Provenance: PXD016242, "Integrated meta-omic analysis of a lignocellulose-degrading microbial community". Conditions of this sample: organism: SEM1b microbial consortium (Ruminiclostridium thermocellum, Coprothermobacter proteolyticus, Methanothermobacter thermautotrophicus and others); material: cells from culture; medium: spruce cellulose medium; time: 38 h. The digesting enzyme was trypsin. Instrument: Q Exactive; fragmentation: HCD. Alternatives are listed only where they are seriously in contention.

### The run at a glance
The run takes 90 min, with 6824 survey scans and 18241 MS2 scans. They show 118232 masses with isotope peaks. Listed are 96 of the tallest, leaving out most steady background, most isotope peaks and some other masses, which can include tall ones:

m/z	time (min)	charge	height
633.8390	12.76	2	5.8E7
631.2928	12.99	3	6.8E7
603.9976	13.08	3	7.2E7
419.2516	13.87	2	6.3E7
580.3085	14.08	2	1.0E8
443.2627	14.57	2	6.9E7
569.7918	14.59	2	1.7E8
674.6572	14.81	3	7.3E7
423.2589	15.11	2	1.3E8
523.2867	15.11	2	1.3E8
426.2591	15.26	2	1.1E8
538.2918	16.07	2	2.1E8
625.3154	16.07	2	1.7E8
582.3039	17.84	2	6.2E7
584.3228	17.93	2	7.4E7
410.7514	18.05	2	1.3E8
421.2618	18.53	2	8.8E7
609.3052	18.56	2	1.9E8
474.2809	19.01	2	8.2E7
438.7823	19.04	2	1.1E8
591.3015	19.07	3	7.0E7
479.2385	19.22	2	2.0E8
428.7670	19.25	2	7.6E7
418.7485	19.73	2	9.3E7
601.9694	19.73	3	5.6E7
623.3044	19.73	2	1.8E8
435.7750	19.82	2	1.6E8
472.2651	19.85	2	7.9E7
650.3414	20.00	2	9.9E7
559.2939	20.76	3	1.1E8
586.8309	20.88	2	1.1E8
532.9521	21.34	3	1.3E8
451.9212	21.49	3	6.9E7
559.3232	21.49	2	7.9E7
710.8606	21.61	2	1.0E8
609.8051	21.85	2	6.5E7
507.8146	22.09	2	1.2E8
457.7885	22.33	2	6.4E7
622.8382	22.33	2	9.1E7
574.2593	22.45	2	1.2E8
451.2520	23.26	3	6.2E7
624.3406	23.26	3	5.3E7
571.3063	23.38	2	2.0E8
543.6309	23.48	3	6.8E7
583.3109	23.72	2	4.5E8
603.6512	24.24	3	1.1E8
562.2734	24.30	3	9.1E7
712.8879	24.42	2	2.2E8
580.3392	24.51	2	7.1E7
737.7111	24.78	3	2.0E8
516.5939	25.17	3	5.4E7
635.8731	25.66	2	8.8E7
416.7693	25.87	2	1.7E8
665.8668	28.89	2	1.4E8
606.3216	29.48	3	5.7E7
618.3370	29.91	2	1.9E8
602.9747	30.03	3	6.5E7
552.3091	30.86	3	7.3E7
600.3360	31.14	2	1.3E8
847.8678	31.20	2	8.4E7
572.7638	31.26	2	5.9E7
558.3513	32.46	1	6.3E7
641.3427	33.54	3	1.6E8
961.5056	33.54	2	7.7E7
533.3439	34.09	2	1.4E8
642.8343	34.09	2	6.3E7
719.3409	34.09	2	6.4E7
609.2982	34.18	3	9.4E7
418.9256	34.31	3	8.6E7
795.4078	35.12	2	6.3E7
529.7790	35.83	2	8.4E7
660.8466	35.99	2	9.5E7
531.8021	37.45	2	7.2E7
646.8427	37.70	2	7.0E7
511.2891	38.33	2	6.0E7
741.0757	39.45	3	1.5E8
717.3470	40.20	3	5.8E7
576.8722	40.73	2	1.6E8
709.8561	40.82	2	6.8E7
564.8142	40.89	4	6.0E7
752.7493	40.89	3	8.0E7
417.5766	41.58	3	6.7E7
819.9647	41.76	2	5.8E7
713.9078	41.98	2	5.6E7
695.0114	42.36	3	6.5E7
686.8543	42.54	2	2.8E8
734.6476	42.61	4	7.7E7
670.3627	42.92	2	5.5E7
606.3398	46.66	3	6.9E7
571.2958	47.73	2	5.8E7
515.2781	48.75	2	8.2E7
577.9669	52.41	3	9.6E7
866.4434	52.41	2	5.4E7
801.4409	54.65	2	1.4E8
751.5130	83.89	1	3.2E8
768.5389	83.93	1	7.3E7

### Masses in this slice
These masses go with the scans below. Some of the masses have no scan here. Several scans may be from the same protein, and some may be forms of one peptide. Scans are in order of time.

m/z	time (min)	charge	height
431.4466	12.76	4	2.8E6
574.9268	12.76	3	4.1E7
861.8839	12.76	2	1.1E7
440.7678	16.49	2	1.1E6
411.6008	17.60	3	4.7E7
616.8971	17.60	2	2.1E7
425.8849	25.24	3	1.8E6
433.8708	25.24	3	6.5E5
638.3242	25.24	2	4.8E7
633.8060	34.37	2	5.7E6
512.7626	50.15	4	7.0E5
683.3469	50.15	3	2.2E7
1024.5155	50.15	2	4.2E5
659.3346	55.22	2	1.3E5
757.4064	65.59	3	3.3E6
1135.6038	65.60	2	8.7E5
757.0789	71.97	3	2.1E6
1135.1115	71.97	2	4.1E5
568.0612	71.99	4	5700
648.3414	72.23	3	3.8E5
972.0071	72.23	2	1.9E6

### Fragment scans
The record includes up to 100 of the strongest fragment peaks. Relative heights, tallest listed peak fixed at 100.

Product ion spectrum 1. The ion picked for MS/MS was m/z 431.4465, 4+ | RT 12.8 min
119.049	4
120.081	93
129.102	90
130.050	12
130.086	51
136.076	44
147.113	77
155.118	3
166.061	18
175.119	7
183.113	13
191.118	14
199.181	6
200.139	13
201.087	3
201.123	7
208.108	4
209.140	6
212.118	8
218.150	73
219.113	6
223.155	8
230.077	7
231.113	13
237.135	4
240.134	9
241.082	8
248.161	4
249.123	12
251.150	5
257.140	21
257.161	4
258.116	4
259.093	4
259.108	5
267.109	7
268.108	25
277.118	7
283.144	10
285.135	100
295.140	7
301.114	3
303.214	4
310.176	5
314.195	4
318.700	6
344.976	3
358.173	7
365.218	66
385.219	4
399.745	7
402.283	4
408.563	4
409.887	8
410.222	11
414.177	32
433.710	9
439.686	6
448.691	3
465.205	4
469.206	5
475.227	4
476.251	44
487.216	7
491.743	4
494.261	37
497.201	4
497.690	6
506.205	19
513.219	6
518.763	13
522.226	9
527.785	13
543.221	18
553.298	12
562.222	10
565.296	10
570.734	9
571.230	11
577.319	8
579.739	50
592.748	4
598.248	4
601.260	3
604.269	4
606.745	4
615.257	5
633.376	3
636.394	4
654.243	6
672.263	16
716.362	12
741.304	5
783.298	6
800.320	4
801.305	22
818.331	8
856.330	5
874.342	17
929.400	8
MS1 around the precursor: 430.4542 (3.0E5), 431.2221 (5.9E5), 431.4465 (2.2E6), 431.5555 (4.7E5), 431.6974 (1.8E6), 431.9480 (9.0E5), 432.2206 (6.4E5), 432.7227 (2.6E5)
Fragment matches:
y1 +K 147.113
y2 +A 218.150
y3 +F 365.218
y3(2+) 183.113
y4 +E 494.261
y5 +A 565.296
b2 +FH 285.135
b3 +E 414.177
b4 +E 543.221
b5 +E 672.263
b6 +E 801.305
b7 +K 929.400
b7(2+) 465.205
b8(2+) +N 522.226
b9(2+) +D 579.739
b10(2+) +A 615.257
y1-18 129.102
y1-17 130.086
y2-18 200.139
y2-17 201.123
y4-18 476.251
b6-18 783.298
b8-18(2+) 513.219
b9-18(2+) 570.734
b9-17(2+) 571.230
b10-17(2+) 606.745
a2 257.140
internal FA-28 191.118
internal AE 201.087
internal FA 219.113
internal ND 230.077
internal EE-18 241.082
internal EF-28 249.123
internal EE 259.093
internal EF-18 259.108
internal HE 267.109
internal EF 277.118
internal NDA 301.114
internal KND 358.173
internal EKND 487.216
imm. F 120.081
ID: FHEEEEKNDAEFAK (very strong, 99%)

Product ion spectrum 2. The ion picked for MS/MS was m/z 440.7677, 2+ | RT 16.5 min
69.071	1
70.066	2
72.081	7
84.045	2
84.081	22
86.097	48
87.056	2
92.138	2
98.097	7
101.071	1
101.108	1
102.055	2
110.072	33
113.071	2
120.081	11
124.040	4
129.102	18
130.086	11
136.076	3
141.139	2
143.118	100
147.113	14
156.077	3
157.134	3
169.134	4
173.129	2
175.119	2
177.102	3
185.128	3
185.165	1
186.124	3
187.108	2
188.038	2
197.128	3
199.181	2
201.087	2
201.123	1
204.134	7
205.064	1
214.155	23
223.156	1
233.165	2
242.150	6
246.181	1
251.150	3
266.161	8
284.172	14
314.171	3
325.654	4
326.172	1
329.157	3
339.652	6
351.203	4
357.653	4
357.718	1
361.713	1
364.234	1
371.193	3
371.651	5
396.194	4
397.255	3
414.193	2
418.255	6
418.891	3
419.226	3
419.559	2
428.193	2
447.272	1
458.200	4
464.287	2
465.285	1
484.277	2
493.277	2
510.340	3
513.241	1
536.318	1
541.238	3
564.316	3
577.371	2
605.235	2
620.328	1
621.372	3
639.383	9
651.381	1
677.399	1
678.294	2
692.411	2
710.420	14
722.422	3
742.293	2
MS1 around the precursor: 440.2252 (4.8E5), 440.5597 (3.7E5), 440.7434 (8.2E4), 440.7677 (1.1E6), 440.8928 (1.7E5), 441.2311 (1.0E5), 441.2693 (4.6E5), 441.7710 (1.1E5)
Fragment matches:
y1 +K 147.113
y2 +H 284.172
y3 +L 397.255
y4 +L 510.340
y5 +E 639.383
y6 +A 710.420
b2 +(cam)-LA 242.150
b3 +E 371.193
b4 +L 484.277
y1-18 129.102
y1-17 130.086
y2-18 266.161
y5-18 621.372
y6-18 692.411
a1 143.118
a2 214.155
internal AE 201.087
internal LH-28 223.156
internal LH 251.150
internal AEL 314.171
internal LLH 364.234
internal ELLH 493.277
imm. E-18 84.045
imm. K-17 84.081
imm. L/I 86.097
imm. K 101.108
imm. E 102.055
imm. H 110.072
ID: (cam)-LAELLHK (strong, 85%)

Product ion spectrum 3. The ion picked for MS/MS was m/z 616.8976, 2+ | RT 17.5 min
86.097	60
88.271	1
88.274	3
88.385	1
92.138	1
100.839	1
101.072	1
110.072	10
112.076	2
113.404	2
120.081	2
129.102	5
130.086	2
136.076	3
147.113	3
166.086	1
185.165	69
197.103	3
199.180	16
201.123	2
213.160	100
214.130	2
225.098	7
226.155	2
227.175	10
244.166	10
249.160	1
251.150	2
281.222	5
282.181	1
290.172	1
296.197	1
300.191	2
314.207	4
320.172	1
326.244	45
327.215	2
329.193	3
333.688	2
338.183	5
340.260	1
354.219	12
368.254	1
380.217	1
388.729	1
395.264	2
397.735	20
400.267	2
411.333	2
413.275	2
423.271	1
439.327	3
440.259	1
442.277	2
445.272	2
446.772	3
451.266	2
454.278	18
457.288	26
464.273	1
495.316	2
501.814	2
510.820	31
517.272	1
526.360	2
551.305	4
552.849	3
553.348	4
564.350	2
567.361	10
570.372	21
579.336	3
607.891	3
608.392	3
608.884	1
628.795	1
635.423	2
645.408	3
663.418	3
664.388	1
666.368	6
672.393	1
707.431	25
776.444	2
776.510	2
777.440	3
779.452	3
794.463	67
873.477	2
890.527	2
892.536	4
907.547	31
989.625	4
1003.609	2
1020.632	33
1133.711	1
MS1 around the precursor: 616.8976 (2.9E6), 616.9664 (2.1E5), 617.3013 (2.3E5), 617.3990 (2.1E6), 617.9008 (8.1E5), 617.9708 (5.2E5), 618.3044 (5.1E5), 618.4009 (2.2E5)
Fragment matches:
y1 +K 147.113
y2 +P 244.166
y3 +R 400.267
y4 +G 457.288
y5 +L 570.372
y6 +H 707.431
y6(2+) 354.219
y7 +S 794.463
y7(2+) 397.735
y8 +I 907.547
y8(2+) 454.278
y9 +L 1020.632
y9(2+) 510.820
y10 +I 1133.711
y10(2+) 567.361
b2 +VI 213.160
b3 +L 326.244
b4 +I 439.327
b5 +S 526.360
b6 +H 663.418
b7 +L 776.510
b9 +GR 989.625
b9(2+) 495.316
y1-18 129.102
y1-17 130.086
y2-18 226.155
y4-17 440.259
y5-17 553.348
y7-17 777.440
y7-18(2+) 388.729
y8-17 890.527
y8-18(2+) 445.272
y9-17 1003.609
y9-18(2+) 501.814
b6-18 645.408
a2 185.165
a4 411.333
a6 635.423
precursor-18(2+) 607.891
internal SH-28 197.103
internal IL-28 199.180
internal IS 201.123
internal GR 214.130
internal SH 225.098
internal IL 227.175
internal HL 251.150
internal LIS-18 296.197
internal LIS 314.207
internal ISH-18 320.172
internal LGR 327.215
internal ISH 338.183
internal ILI 340.260
internal LISH 451.266
internal HLGR 464.273
imm. L/I 86.097
imm. H 110.072
precursor-18(2+) isotope 608.392
ID: VILISHLGRPK (very strong, 99%)

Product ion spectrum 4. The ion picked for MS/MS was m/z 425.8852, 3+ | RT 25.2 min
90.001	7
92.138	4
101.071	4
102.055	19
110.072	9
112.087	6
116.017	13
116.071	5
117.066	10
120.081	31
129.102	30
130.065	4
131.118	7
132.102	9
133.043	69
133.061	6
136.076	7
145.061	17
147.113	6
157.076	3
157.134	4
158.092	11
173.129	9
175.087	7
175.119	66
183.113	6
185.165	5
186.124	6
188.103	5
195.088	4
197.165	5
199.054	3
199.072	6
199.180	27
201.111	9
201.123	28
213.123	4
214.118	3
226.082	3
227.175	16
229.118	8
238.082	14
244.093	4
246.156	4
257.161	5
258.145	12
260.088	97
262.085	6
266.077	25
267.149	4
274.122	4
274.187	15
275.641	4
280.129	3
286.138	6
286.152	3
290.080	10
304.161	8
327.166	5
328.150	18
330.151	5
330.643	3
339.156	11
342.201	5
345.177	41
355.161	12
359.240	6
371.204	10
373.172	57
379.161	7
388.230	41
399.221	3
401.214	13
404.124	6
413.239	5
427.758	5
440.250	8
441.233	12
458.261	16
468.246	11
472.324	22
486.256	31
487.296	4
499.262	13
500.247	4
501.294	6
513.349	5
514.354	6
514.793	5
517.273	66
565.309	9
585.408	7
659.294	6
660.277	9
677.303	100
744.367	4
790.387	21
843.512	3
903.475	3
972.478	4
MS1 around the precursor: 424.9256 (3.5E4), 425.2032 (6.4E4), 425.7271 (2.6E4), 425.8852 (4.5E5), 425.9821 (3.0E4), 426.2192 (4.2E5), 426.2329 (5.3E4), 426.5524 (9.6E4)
Fragment matches:
y1 +R 175.119
y2 +V 274.187
y3 +N 388.230
y4 +E 517.273
y5 +C(cam) 677.303
y5(2+) 339.156
y6 +L 790.387
y7 +L 903.475
b2 +SG 145.061
b3 +D 260.088
b4 +I 373.172
b5 +L 486.256
y1-17 158.092
y2-17 257.161
y3-17 371.204
y4-18 499.262
y4-17 500.247
y5-18 659.294
y5-17 660.277
y5-18(2+) 330.151
y5-17(2+) 330.643
b4-18 355.161
b5-18 468.246
a2 117.066
a4 345.177
a5 458.261
internal NV-28 186.124
internal IL-28 199.180
internal DI-28 201.123
internal NV 214.118
internal EN-18 226.082
internal IL 227.175
internal DI 229.118
internal EN 244.093
internal C(cam)E-28 262.085
internal LC(cam) 274.122
internal GDI 286.138
internal C(cam)E 290.080
internal DIL 342.201
internal GDIL 399.221
internal C(cam)EN 404.124
imm. E 102.055
imm. R-17 112.087
imm. C(cam) 133.043
ID: SGDILLC(cam)ENVR (very strong, 99%)

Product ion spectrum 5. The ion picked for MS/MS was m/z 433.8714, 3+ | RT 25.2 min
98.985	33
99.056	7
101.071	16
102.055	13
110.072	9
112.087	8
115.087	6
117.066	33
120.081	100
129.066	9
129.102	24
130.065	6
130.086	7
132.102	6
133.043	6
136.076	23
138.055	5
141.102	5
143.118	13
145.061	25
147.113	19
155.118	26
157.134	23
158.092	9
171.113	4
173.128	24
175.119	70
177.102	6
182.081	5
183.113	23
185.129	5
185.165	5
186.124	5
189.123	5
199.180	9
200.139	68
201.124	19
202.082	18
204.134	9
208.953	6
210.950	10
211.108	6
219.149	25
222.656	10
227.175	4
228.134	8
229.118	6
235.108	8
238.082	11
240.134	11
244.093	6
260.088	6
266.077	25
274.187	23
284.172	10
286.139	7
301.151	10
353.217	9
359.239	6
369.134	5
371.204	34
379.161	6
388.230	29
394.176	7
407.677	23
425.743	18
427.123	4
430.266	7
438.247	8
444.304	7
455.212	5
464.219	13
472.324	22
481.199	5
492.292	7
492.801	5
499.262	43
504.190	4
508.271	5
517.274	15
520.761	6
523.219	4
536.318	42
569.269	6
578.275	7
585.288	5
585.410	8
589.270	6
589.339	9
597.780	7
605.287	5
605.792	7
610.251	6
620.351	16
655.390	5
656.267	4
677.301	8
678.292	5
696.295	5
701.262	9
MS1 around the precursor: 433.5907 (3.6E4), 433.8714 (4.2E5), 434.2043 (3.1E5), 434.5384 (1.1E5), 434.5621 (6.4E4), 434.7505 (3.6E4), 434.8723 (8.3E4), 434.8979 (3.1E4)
Against scan 4, the neutral mass is about 23.96 Da heavier. Recurring here: scan 4's b2, b3, y1, y2 and y3. Moved by the same mass: that scan's y5 to 701.262.
Fragment matches:
y1 +R 175.119
y2 +V 274.187
y3 +N 388.230
y5 +C(cam)E(al) 701.262
y6(2+) +L 407.677
y7(2+) +L 464.219
y8(2+) +I 520.761
y9(2+) +D 578.275
b2 +SG 145.061
b3 +D 260.088
y1-17 158.092
y3-17 371.204
y4-18 523.219
y7-18(2+) 455.212
y9-18(2+) 569.269
y10-18(2+) 597.780
a2 117.066
internal GDI 286.139
internal LC(cam)E(al) 427.123
imm. R-17 112.087
imm. C(cam) 133.043
ID: SGDILLC(cam)ENVR with an aluminium ion in place of three protons (+23.958 Da) (unlocalised) (strong, 90%)

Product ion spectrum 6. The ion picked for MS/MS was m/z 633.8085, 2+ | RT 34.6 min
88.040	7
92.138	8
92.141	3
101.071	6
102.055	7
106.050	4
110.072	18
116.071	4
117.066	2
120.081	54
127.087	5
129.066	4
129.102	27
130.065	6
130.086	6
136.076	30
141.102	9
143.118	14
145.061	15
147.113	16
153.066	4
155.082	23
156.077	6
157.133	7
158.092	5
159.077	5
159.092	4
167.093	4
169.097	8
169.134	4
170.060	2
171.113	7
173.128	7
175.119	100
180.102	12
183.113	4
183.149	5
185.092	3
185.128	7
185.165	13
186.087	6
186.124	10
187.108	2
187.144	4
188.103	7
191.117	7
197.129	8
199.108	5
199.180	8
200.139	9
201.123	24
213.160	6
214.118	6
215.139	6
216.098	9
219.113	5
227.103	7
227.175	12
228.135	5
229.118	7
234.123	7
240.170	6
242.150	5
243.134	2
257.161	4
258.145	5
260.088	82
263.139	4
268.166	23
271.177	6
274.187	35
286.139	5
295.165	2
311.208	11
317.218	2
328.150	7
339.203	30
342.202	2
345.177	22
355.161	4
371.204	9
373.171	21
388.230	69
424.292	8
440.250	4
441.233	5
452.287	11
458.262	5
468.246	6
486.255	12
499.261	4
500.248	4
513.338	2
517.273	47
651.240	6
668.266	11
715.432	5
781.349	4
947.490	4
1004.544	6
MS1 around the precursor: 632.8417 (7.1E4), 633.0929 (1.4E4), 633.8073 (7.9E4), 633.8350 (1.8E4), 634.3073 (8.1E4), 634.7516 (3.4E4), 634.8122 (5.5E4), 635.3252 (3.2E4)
Compared with scan 4, the neutral mass is about 9.03 Da lighter. The peaks in common include that scan's b2, b3, b4, b5, y1, y2, y3 and y4. Moved by the same mass: scan 4's y5 to 668.266, y6 to 781.349.
Fragment matches:
y1 +R 175.119
y2 +V 274.187
y3 +N 388.230
y4 +E 517.273
y5 +C(triox) 668.266
y6 +L 781.349
b2 +SG 145.061
b3 +D 260.088
b4 +I 373.171
b5 +L 486.255
y1-17 158.092
y2-17 257.161
y3-17 371.204
y4-18 499.261
y4-17 500.248
y5-17 651.240
b4-18 355.161
b5-18 468.246
a2 117.066
a4 345.177
a5 458.262
internal GDI 286.139
internal DIL 342.202
imm. D 88.040
imm. E 102.055
ID: SGDILLC(triox)ENVR (strong, 90%)

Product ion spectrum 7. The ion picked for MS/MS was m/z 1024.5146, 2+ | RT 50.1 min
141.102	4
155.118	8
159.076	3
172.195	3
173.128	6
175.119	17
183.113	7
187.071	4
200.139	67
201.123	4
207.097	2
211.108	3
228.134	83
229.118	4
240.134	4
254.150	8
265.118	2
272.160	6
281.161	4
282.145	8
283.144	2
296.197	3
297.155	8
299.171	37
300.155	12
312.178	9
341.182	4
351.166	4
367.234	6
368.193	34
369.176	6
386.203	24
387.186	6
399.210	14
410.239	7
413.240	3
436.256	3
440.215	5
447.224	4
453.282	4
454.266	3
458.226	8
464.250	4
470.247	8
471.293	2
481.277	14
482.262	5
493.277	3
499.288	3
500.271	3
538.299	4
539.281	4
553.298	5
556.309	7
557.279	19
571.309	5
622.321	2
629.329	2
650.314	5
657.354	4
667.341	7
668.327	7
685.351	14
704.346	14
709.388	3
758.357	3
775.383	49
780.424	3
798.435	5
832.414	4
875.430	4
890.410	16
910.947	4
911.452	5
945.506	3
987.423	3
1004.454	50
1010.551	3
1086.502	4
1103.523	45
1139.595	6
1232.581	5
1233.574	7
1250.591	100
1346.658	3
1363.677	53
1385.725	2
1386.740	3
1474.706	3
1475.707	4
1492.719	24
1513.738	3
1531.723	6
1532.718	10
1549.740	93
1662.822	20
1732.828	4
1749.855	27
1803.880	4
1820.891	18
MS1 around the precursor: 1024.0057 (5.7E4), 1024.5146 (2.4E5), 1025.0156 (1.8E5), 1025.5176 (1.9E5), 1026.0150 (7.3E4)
Fragment matches:
y1 +R 175.119
y2 +H 312.178
y3 +S 399.210
y4 +A 470.247
y5 +S 557.279
y6 +F 704.346
y7 +A 775.383
y8 +D 890.410
y9 +N 1004.454
y10 +V 1103.523
y11 +F 1250.591
y12 +I 1363.677
y13 +E 1492.719
y14 +G 1549.740
y15 +L 1662.822
y16 +S 1749.855
y16(2+) 875.430
y17 +A 1820.891
y17(2+) 910.947
b2 +NI 228.134
b3 +A 299.171
b4 +S 386.203
b5 +L 499.288
b6 +G 556.309
b7 +E 685.351
b8 +I 798.435
b9 +F 945.506
y7-17 758.357
y9-17 987.423
y10-17 1086.502
y11-18 1232.581
y11-17 1233.574
y12-17 1346.658
y14-18 1531.723
y14-17 1532.718
y16-17 1732.828
y17-17 1803.880
b2-17 211.108
b3-18 281.161
b3-17 282.145
b4-18 368.193
b4-17 369.176
b5-18 481.277
b5-17 482.262
b6-18 538.299
b6-17 539.281
b7-18 667.341
b7-17 668.327
b8-18 780.424
a2 200.139
a5 471.293
a7 657.354
internal AS 159.076
internal SL-28 173.128
internal SL-18 183.113
internal GE 187.071
internal SL 201.123
internal IAS-18 254.150
internal IAS 272.160
internal LGE 300.155
internal SLGE 387.186
internal LGEI 413.240
internal GEIF 447.224
y17(2+) isotope 911.452
ID: NIASLGEIFVNDAFSASHR (very strong, 99%)

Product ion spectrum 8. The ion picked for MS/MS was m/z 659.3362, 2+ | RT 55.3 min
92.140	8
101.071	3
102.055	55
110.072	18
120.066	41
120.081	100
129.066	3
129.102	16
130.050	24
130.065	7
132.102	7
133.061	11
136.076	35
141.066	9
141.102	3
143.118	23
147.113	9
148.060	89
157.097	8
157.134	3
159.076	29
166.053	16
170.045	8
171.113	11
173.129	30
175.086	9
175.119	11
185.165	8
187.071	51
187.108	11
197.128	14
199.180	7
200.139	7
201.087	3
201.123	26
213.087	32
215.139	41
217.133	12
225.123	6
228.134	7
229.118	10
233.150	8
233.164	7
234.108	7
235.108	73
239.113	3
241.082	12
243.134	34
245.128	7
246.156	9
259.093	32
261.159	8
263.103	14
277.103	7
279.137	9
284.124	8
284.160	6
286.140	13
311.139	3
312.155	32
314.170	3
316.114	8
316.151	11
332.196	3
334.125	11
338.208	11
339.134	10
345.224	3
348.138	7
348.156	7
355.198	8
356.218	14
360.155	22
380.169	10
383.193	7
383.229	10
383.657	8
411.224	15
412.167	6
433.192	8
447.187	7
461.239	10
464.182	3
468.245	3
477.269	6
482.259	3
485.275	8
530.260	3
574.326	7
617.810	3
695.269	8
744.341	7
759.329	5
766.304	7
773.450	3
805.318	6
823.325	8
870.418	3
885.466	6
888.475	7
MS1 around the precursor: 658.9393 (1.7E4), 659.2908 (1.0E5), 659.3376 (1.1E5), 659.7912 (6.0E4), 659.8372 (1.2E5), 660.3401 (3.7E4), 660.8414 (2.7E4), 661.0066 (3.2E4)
Fragment matches:
y1 +E 148.060
y2 +E 277.103
y3 +G 334.125
y4 +V 433.192
y7 +PDV 744.341
b2 +EI 243.134
b3 +L 356.218
b5 +FA 574.326
b8 +PDV 885.466
y1-18 130.050
y2-18 259.093
y3-18 316.114
b2-18 225.123
b3-18 338.208
b4-18 485.275
a1 102.055
a2 215.139
internal APD 284.124
internal VGE 286.140
internal PDV 312.155
internal DVV 314.170
internal LFA 332.196
internal APDV 383.193
internal PDVV 411.224
internal PDVVG 468.245
imm. F 120.081
ID: EILFAPDVVGEE (very strong, 99%)

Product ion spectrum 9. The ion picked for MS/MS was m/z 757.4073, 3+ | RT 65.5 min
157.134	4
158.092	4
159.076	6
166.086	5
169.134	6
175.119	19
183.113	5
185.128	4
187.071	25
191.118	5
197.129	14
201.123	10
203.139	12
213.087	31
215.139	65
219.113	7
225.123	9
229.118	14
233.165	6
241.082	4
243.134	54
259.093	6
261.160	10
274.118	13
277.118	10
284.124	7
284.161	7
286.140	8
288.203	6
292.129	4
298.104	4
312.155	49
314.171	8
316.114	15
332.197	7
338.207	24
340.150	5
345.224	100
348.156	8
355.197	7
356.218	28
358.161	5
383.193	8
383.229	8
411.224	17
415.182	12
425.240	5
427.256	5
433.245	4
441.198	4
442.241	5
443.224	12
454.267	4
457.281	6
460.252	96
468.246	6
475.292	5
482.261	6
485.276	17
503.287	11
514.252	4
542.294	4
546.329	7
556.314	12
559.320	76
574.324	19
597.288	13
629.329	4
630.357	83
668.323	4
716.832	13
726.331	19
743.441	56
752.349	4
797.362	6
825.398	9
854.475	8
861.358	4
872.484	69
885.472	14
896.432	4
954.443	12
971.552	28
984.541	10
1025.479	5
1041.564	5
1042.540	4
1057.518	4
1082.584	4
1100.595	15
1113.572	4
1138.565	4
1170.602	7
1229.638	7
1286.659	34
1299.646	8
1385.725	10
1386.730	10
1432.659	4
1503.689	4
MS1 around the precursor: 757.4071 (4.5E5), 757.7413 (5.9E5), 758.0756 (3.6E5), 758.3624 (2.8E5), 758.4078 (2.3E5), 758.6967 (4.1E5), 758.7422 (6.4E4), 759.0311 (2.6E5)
Against scan 8, this peptide measures about 952.54 Da heavier. Recurring here: scan 8's b2, b3, b5 and b8. Shifted by that mass: scan 8's y1 to 1100.595 (y10 here), y2 to 1229.638 (y11 here), y3 to 1286.659 (y12 here), y4 to 1385.725 (y13 here).
Fragment matches:
y1 +R 175.119
y2 +L 288.203
y3 +G 345.224
y4 +N(deam) 460.252
y5 +V 559.320
y6 +A 630.357
y7 +L 743.441
y8 +E 872.484
y9 +V 971.552
y10 +E 1100.595
y11 +E 1229.638
y12 +G 1286.659
y13 +V 1385.725
b2 +EI 243.134
b3 +L 356.218
b4 +F 503.287
b5 +A 574.324
b8 +PDV 885.472
b9 +V 984.541
b10 +G 1041.564
b11 +E 1170.602
b12 +E 1299.646
y1-17 158.092
y4-18 442.241
y4-17 443.224
y5-17 542.294
y8-18 854.475
y10-18 1082.584
b2-18 225.123
b3-18 338.207
b4-18 485.276
b5-18 556.314
a2 215.139
a4 475.292
a5 546.329
internal LA-28 157.134
internal GE-28 159.076
internal LA 185.128
internal GE 187.071
internal FA-28 191.118
internal EV-28 201.123
internal PD 213.087
internal FA 219.113
internal EV 229.118
internal LF-28 233.165
internal EE-18 241.082
internal EE 259.093
internal LF 261.160
internal APD 284.124
internal VGE 286.140
internal GEE-18 298.104
internal PDV 312.155
internal DVV 314.171
internal GEE 316.114
internal LFA 332.197
internal EEV-18 340.150
internal EEV 358.161
internal APDV 383.193
internal PDVV 411.224
internal VGEE 415.182
internal PDVVG 468.246
internal PDVVGE 597.288
y13 isotope 1386.730
ID: EILFAPDVVGEEVELAVN(deam)GLR (very strong, 99%)

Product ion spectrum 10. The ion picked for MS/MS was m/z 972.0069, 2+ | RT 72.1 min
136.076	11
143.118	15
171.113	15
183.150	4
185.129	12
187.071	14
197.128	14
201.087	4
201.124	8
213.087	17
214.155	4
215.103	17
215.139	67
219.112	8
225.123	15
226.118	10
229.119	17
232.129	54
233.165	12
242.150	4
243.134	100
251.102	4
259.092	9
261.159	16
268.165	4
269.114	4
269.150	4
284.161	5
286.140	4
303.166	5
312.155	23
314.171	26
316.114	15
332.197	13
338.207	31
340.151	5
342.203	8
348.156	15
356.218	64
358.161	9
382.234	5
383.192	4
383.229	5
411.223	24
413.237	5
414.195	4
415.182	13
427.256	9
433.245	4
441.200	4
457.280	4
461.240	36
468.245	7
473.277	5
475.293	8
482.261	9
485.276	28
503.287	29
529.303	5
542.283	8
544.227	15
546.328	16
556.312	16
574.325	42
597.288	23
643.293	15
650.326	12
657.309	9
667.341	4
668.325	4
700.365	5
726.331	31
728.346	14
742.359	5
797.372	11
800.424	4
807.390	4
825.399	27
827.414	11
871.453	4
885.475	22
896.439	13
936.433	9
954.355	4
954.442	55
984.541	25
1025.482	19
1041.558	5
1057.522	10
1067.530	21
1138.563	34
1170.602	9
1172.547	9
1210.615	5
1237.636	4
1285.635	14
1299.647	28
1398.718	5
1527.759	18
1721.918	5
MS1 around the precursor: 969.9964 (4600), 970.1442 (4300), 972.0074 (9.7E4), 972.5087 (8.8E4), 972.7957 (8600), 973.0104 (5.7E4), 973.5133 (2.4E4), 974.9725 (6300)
Relative to scan 8, this peptide measures about 625.34 Da heavier. Shared peaks include that scan's b2, b3, b5 and b8.
Fragment matches:
y2 +VN 232.129
y3 +A 303.166
b2 +EI 243.134
b3 +L 356.218
b4 +F 503.287
b5 +A 574.325
b8 +PDV 885.475
b9 +V 984.541
b10 +G 1041.558
b11 +E 1170.602
b12 +E 1299.647
b13 +V 1398.718
b14 +E 1527.759
y2-17 215.103
y3-17 286.140
b2-18 225.123
b3-18 338.207
b4-18 485.276
b5-18 556.312
a2 215.139
a4 475.293
a5 546.328
internal PDV 312.155
internal DVV 314.171
internal GEE 316.114
internal LFA 332.197
internal EEV-18 340.151
internal VEL 342.203
internal EEV 358.161
internal APDV 383.192
internal PDVV 411.223
internal VELA 413.237
internal VGEE 415.182
internal PDVVG 468.245
internal PDVVGE 597.288
ID: EILFAPDVVGEEVELAVN (very strong, 99%)

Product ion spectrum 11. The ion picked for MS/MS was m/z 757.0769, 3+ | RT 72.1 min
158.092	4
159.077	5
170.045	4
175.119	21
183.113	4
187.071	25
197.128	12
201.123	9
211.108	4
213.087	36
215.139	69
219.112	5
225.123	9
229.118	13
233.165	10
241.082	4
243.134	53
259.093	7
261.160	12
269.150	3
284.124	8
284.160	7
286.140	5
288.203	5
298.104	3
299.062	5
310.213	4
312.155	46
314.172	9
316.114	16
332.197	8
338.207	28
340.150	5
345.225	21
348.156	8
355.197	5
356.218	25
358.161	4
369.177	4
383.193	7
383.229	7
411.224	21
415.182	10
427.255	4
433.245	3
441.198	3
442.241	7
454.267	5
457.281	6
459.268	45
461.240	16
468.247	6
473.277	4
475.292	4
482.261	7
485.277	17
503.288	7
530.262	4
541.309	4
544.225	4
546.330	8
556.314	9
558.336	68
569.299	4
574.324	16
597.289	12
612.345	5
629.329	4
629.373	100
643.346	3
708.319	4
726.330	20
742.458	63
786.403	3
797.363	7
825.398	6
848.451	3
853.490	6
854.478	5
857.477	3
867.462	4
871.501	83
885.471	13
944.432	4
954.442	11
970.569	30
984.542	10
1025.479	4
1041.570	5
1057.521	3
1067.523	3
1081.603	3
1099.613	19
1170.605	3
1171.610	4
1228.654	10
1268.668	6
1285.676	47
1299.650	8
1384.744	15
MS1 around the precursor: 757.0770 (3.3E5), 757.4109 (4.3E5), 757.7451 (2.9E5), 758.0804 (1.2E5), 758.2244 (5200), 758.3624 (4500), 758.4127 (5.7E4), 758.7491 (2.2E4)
Relative to scan 9, the neutral mass is about 0.99 Da lighter. Shared peaks include that scan's b8, b9, b10, b11, b12, y1, y2 and y3. Moved by the same mass: that scan's y4 to 459.268, y5 to 558.336, y6 to 629.373, y7 to 742.458, y8 to 871.501.
Fragment matches:
y1 +R 175.119
y2 +L 288.203
y3 +G 345.225
y4 +N 459.268
y5 +V 558.336
y6 +A 629.373
y7 +L 742.458
y8 +E 871.501
y9 +V 970.569
y10 +E 1099.613
y11 +E 1228.654
y12 +G 1285.676
y12(2+) 643.346
y13 +V 1384.744
y16(2+) +PDV 848.451
b2 +EI 243.134
b3 +L 356.218
b4 +F 503.288
b5 +A 574.324
b7 +PD 786.403
b8 +V 885.471
b9 +V 984.542
b10 +G 1041.570
b11 +E 1170.605
b12 +E 1299.650
y1-17 158.092
y4-17 442.241
y5-17 541.309
y6-17 612.345
y8-18 853.490
y8-17 854.478
y10-18 1081.603
b2-18 225.123
b3-18 338.207
b4-18 485.277
b5-18 556.314
b8-18 867.462
a2 215.139
a4 475.292
a5 546.330
a8 857.477
internal GE-28 159.077
internal GE 187.071
internal EV-28 201.123
internal EV-18 211.108
internal PD 213.087
internal FA 219.112
internal EV 229.118
internal LF-28 233.165
internal EE-18 241.082
internal EE 259.093
internal LF 261.160
internal APD 284.124
internal VGE 286.140
internal GEE-18 298.104
internal PDV 312.155
internal DVV 314.172
internal GEE 316.114
internal LFA 332.197
internal EEV-18 340.150
internal EEV 358.161
internal APDV 383.193
internal PDVV 411.224
internal VGEE 415.182
internal PDVVG 468.247
internal PDVVGE 597.289
b11 isotope 1171.610
ID: EILFAPDVVGEEVELAVNGLR (very strong, 99%)

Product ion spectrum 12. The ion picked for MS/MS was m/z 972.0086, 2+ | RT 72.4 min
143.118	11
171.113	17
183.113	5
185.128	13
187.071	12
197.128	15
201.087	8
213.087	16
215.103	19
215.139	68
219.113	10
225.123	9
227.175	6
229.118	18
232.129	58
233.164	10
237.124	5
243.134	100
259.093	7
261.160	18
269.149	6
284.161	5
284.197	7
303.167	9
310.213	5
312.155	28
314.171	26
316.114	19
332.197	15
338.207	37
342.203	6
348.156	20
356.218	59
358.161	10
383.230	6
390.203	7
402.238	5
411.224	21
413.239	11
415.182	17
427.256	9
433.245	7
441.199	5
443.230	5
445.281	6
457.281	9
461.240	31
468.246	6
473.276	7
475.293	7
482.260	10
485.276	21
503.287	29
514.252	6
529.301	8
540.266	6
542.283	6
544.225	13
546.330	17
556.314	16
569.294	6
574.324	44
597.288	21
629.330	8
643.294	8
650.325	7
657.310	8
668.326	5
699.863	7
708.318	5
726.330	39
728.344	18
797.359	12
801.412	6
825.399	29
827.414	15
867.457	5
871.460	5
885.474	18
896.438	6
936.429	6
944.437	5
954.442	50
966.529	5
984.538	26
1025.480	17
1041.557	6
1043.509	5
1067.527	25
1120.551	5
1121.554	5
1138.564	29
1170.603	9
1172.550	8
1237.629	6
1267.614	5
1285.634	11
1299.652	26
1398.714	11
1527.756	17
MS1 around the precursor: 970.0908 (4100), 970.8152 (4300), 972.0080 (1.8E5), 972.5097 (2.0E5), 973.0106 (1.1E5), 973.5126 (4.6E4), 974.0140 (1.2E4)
Same precursor as scan 10 and at about the same time. Recurring here: scan 10's b9, b10, b11, b12, b13, b14, y2 and y3.
Fragment matches:
y2 +VN 232.129
y3 +A 303.167
b2 +EI 243.134
b3 +L 356.218
b4 +F 503.287
b5 +A 574.324
b8 +PDV 885.474
b9 +V 984.538
b10 +G 1041.557
b11 +E 1170.603
b12 +E 1299.652
b13 +V 1398.714
b14 +E 1527.756
y2-17 215.103
b2-18 225.123
b3-18 338.207
b4-18 485.276
b5-18 556.314
b8-18 867.457
b9-18 966.529
a2 215.139
a4 475.293
a5 546.330
internal LAV 284.197
internal PDV 312.155
internal DVV 314.171
internal GEE 316.114
internal LFA 332.197
internal VEL 342.203
internal EEV 358.161
internal PDVV 411.224
internal VELA 413.239
internal VGEE 415.182
internal ILFA 445.281
internal PDVVG 468.246
internal PDVVGE 597.288
ID: EILFAPDVVGEEVELAVN (very strong, 99%)

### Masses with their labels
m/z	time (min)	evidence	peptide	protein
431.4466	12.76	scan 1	FHEEEEKNDAEFAK	pgk
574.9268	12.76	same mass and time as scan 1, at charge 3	FHEEEEKNDAEFAK	pgk
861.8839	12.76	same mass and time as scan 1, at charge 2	FHEEEEKNDAEFAK	pgk
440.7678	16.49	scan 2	(cam)-LAELLHK	pgk
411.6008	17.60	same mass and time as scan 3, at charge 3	VILISHLGRPK	pgk
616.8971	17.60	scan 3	VILISHLGRPK	pgk
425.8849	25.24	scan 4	SGDILLC(cam)ENVR	pgk
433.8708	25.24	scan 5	SGDILLC(cam)ENVR, carrying an aluminium ion in place of three protons (+23.958 Da) at an undetermined site	pgk
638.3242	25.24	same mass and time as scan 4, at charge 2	SGDILLC(cam)ENVR	pgk
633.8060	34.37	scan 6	SGDILLC(triox)ENVR	pgk
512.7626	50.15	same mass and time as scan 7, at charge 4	NIASLGEIFVNDAFSASHR	pgk
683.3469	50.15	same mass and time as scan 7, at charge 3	NIASLGEIFVNDAFSASHR	pgk
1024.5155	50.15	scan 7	NIASLGEIFVNDAFSASHR	pgk
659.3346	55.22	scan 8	EILFAPDVVGEE	pgk
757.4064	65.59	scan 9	EILFAPDVVGEEVELAVN(deam)GLR	pgk
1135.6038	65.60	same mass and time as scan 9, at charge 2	EILFAPDVVGEEVELAVN(deam)GLR	pgk
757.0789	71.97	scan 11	EILFAPDVVGEEVELAVNGLR	pgk
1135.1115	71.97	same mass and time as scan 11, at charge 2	EILFAPDVVGEEVELAVNGLR	pgk
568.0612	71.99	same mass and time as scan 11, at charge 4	EILFAPDVVGEEVELAVNGLR	pgk
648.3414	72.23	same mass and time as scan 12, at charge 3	EILFAPDVVGEEVELAVN	pgk
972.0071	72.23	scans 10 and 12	EILFAPDVVGEEVELAVN	pgk

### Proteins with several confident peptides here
- Scans 1, 2, 3, 4, 5, 6, 7, 8, 9, 10, 11 and 12: 8 peptides of Phosphoglycerate kinase (pgk, B5Y8I0, Coprothermobacter proteolyticus). These scans cover residues 55-65 and 81-152 of its 393 residues.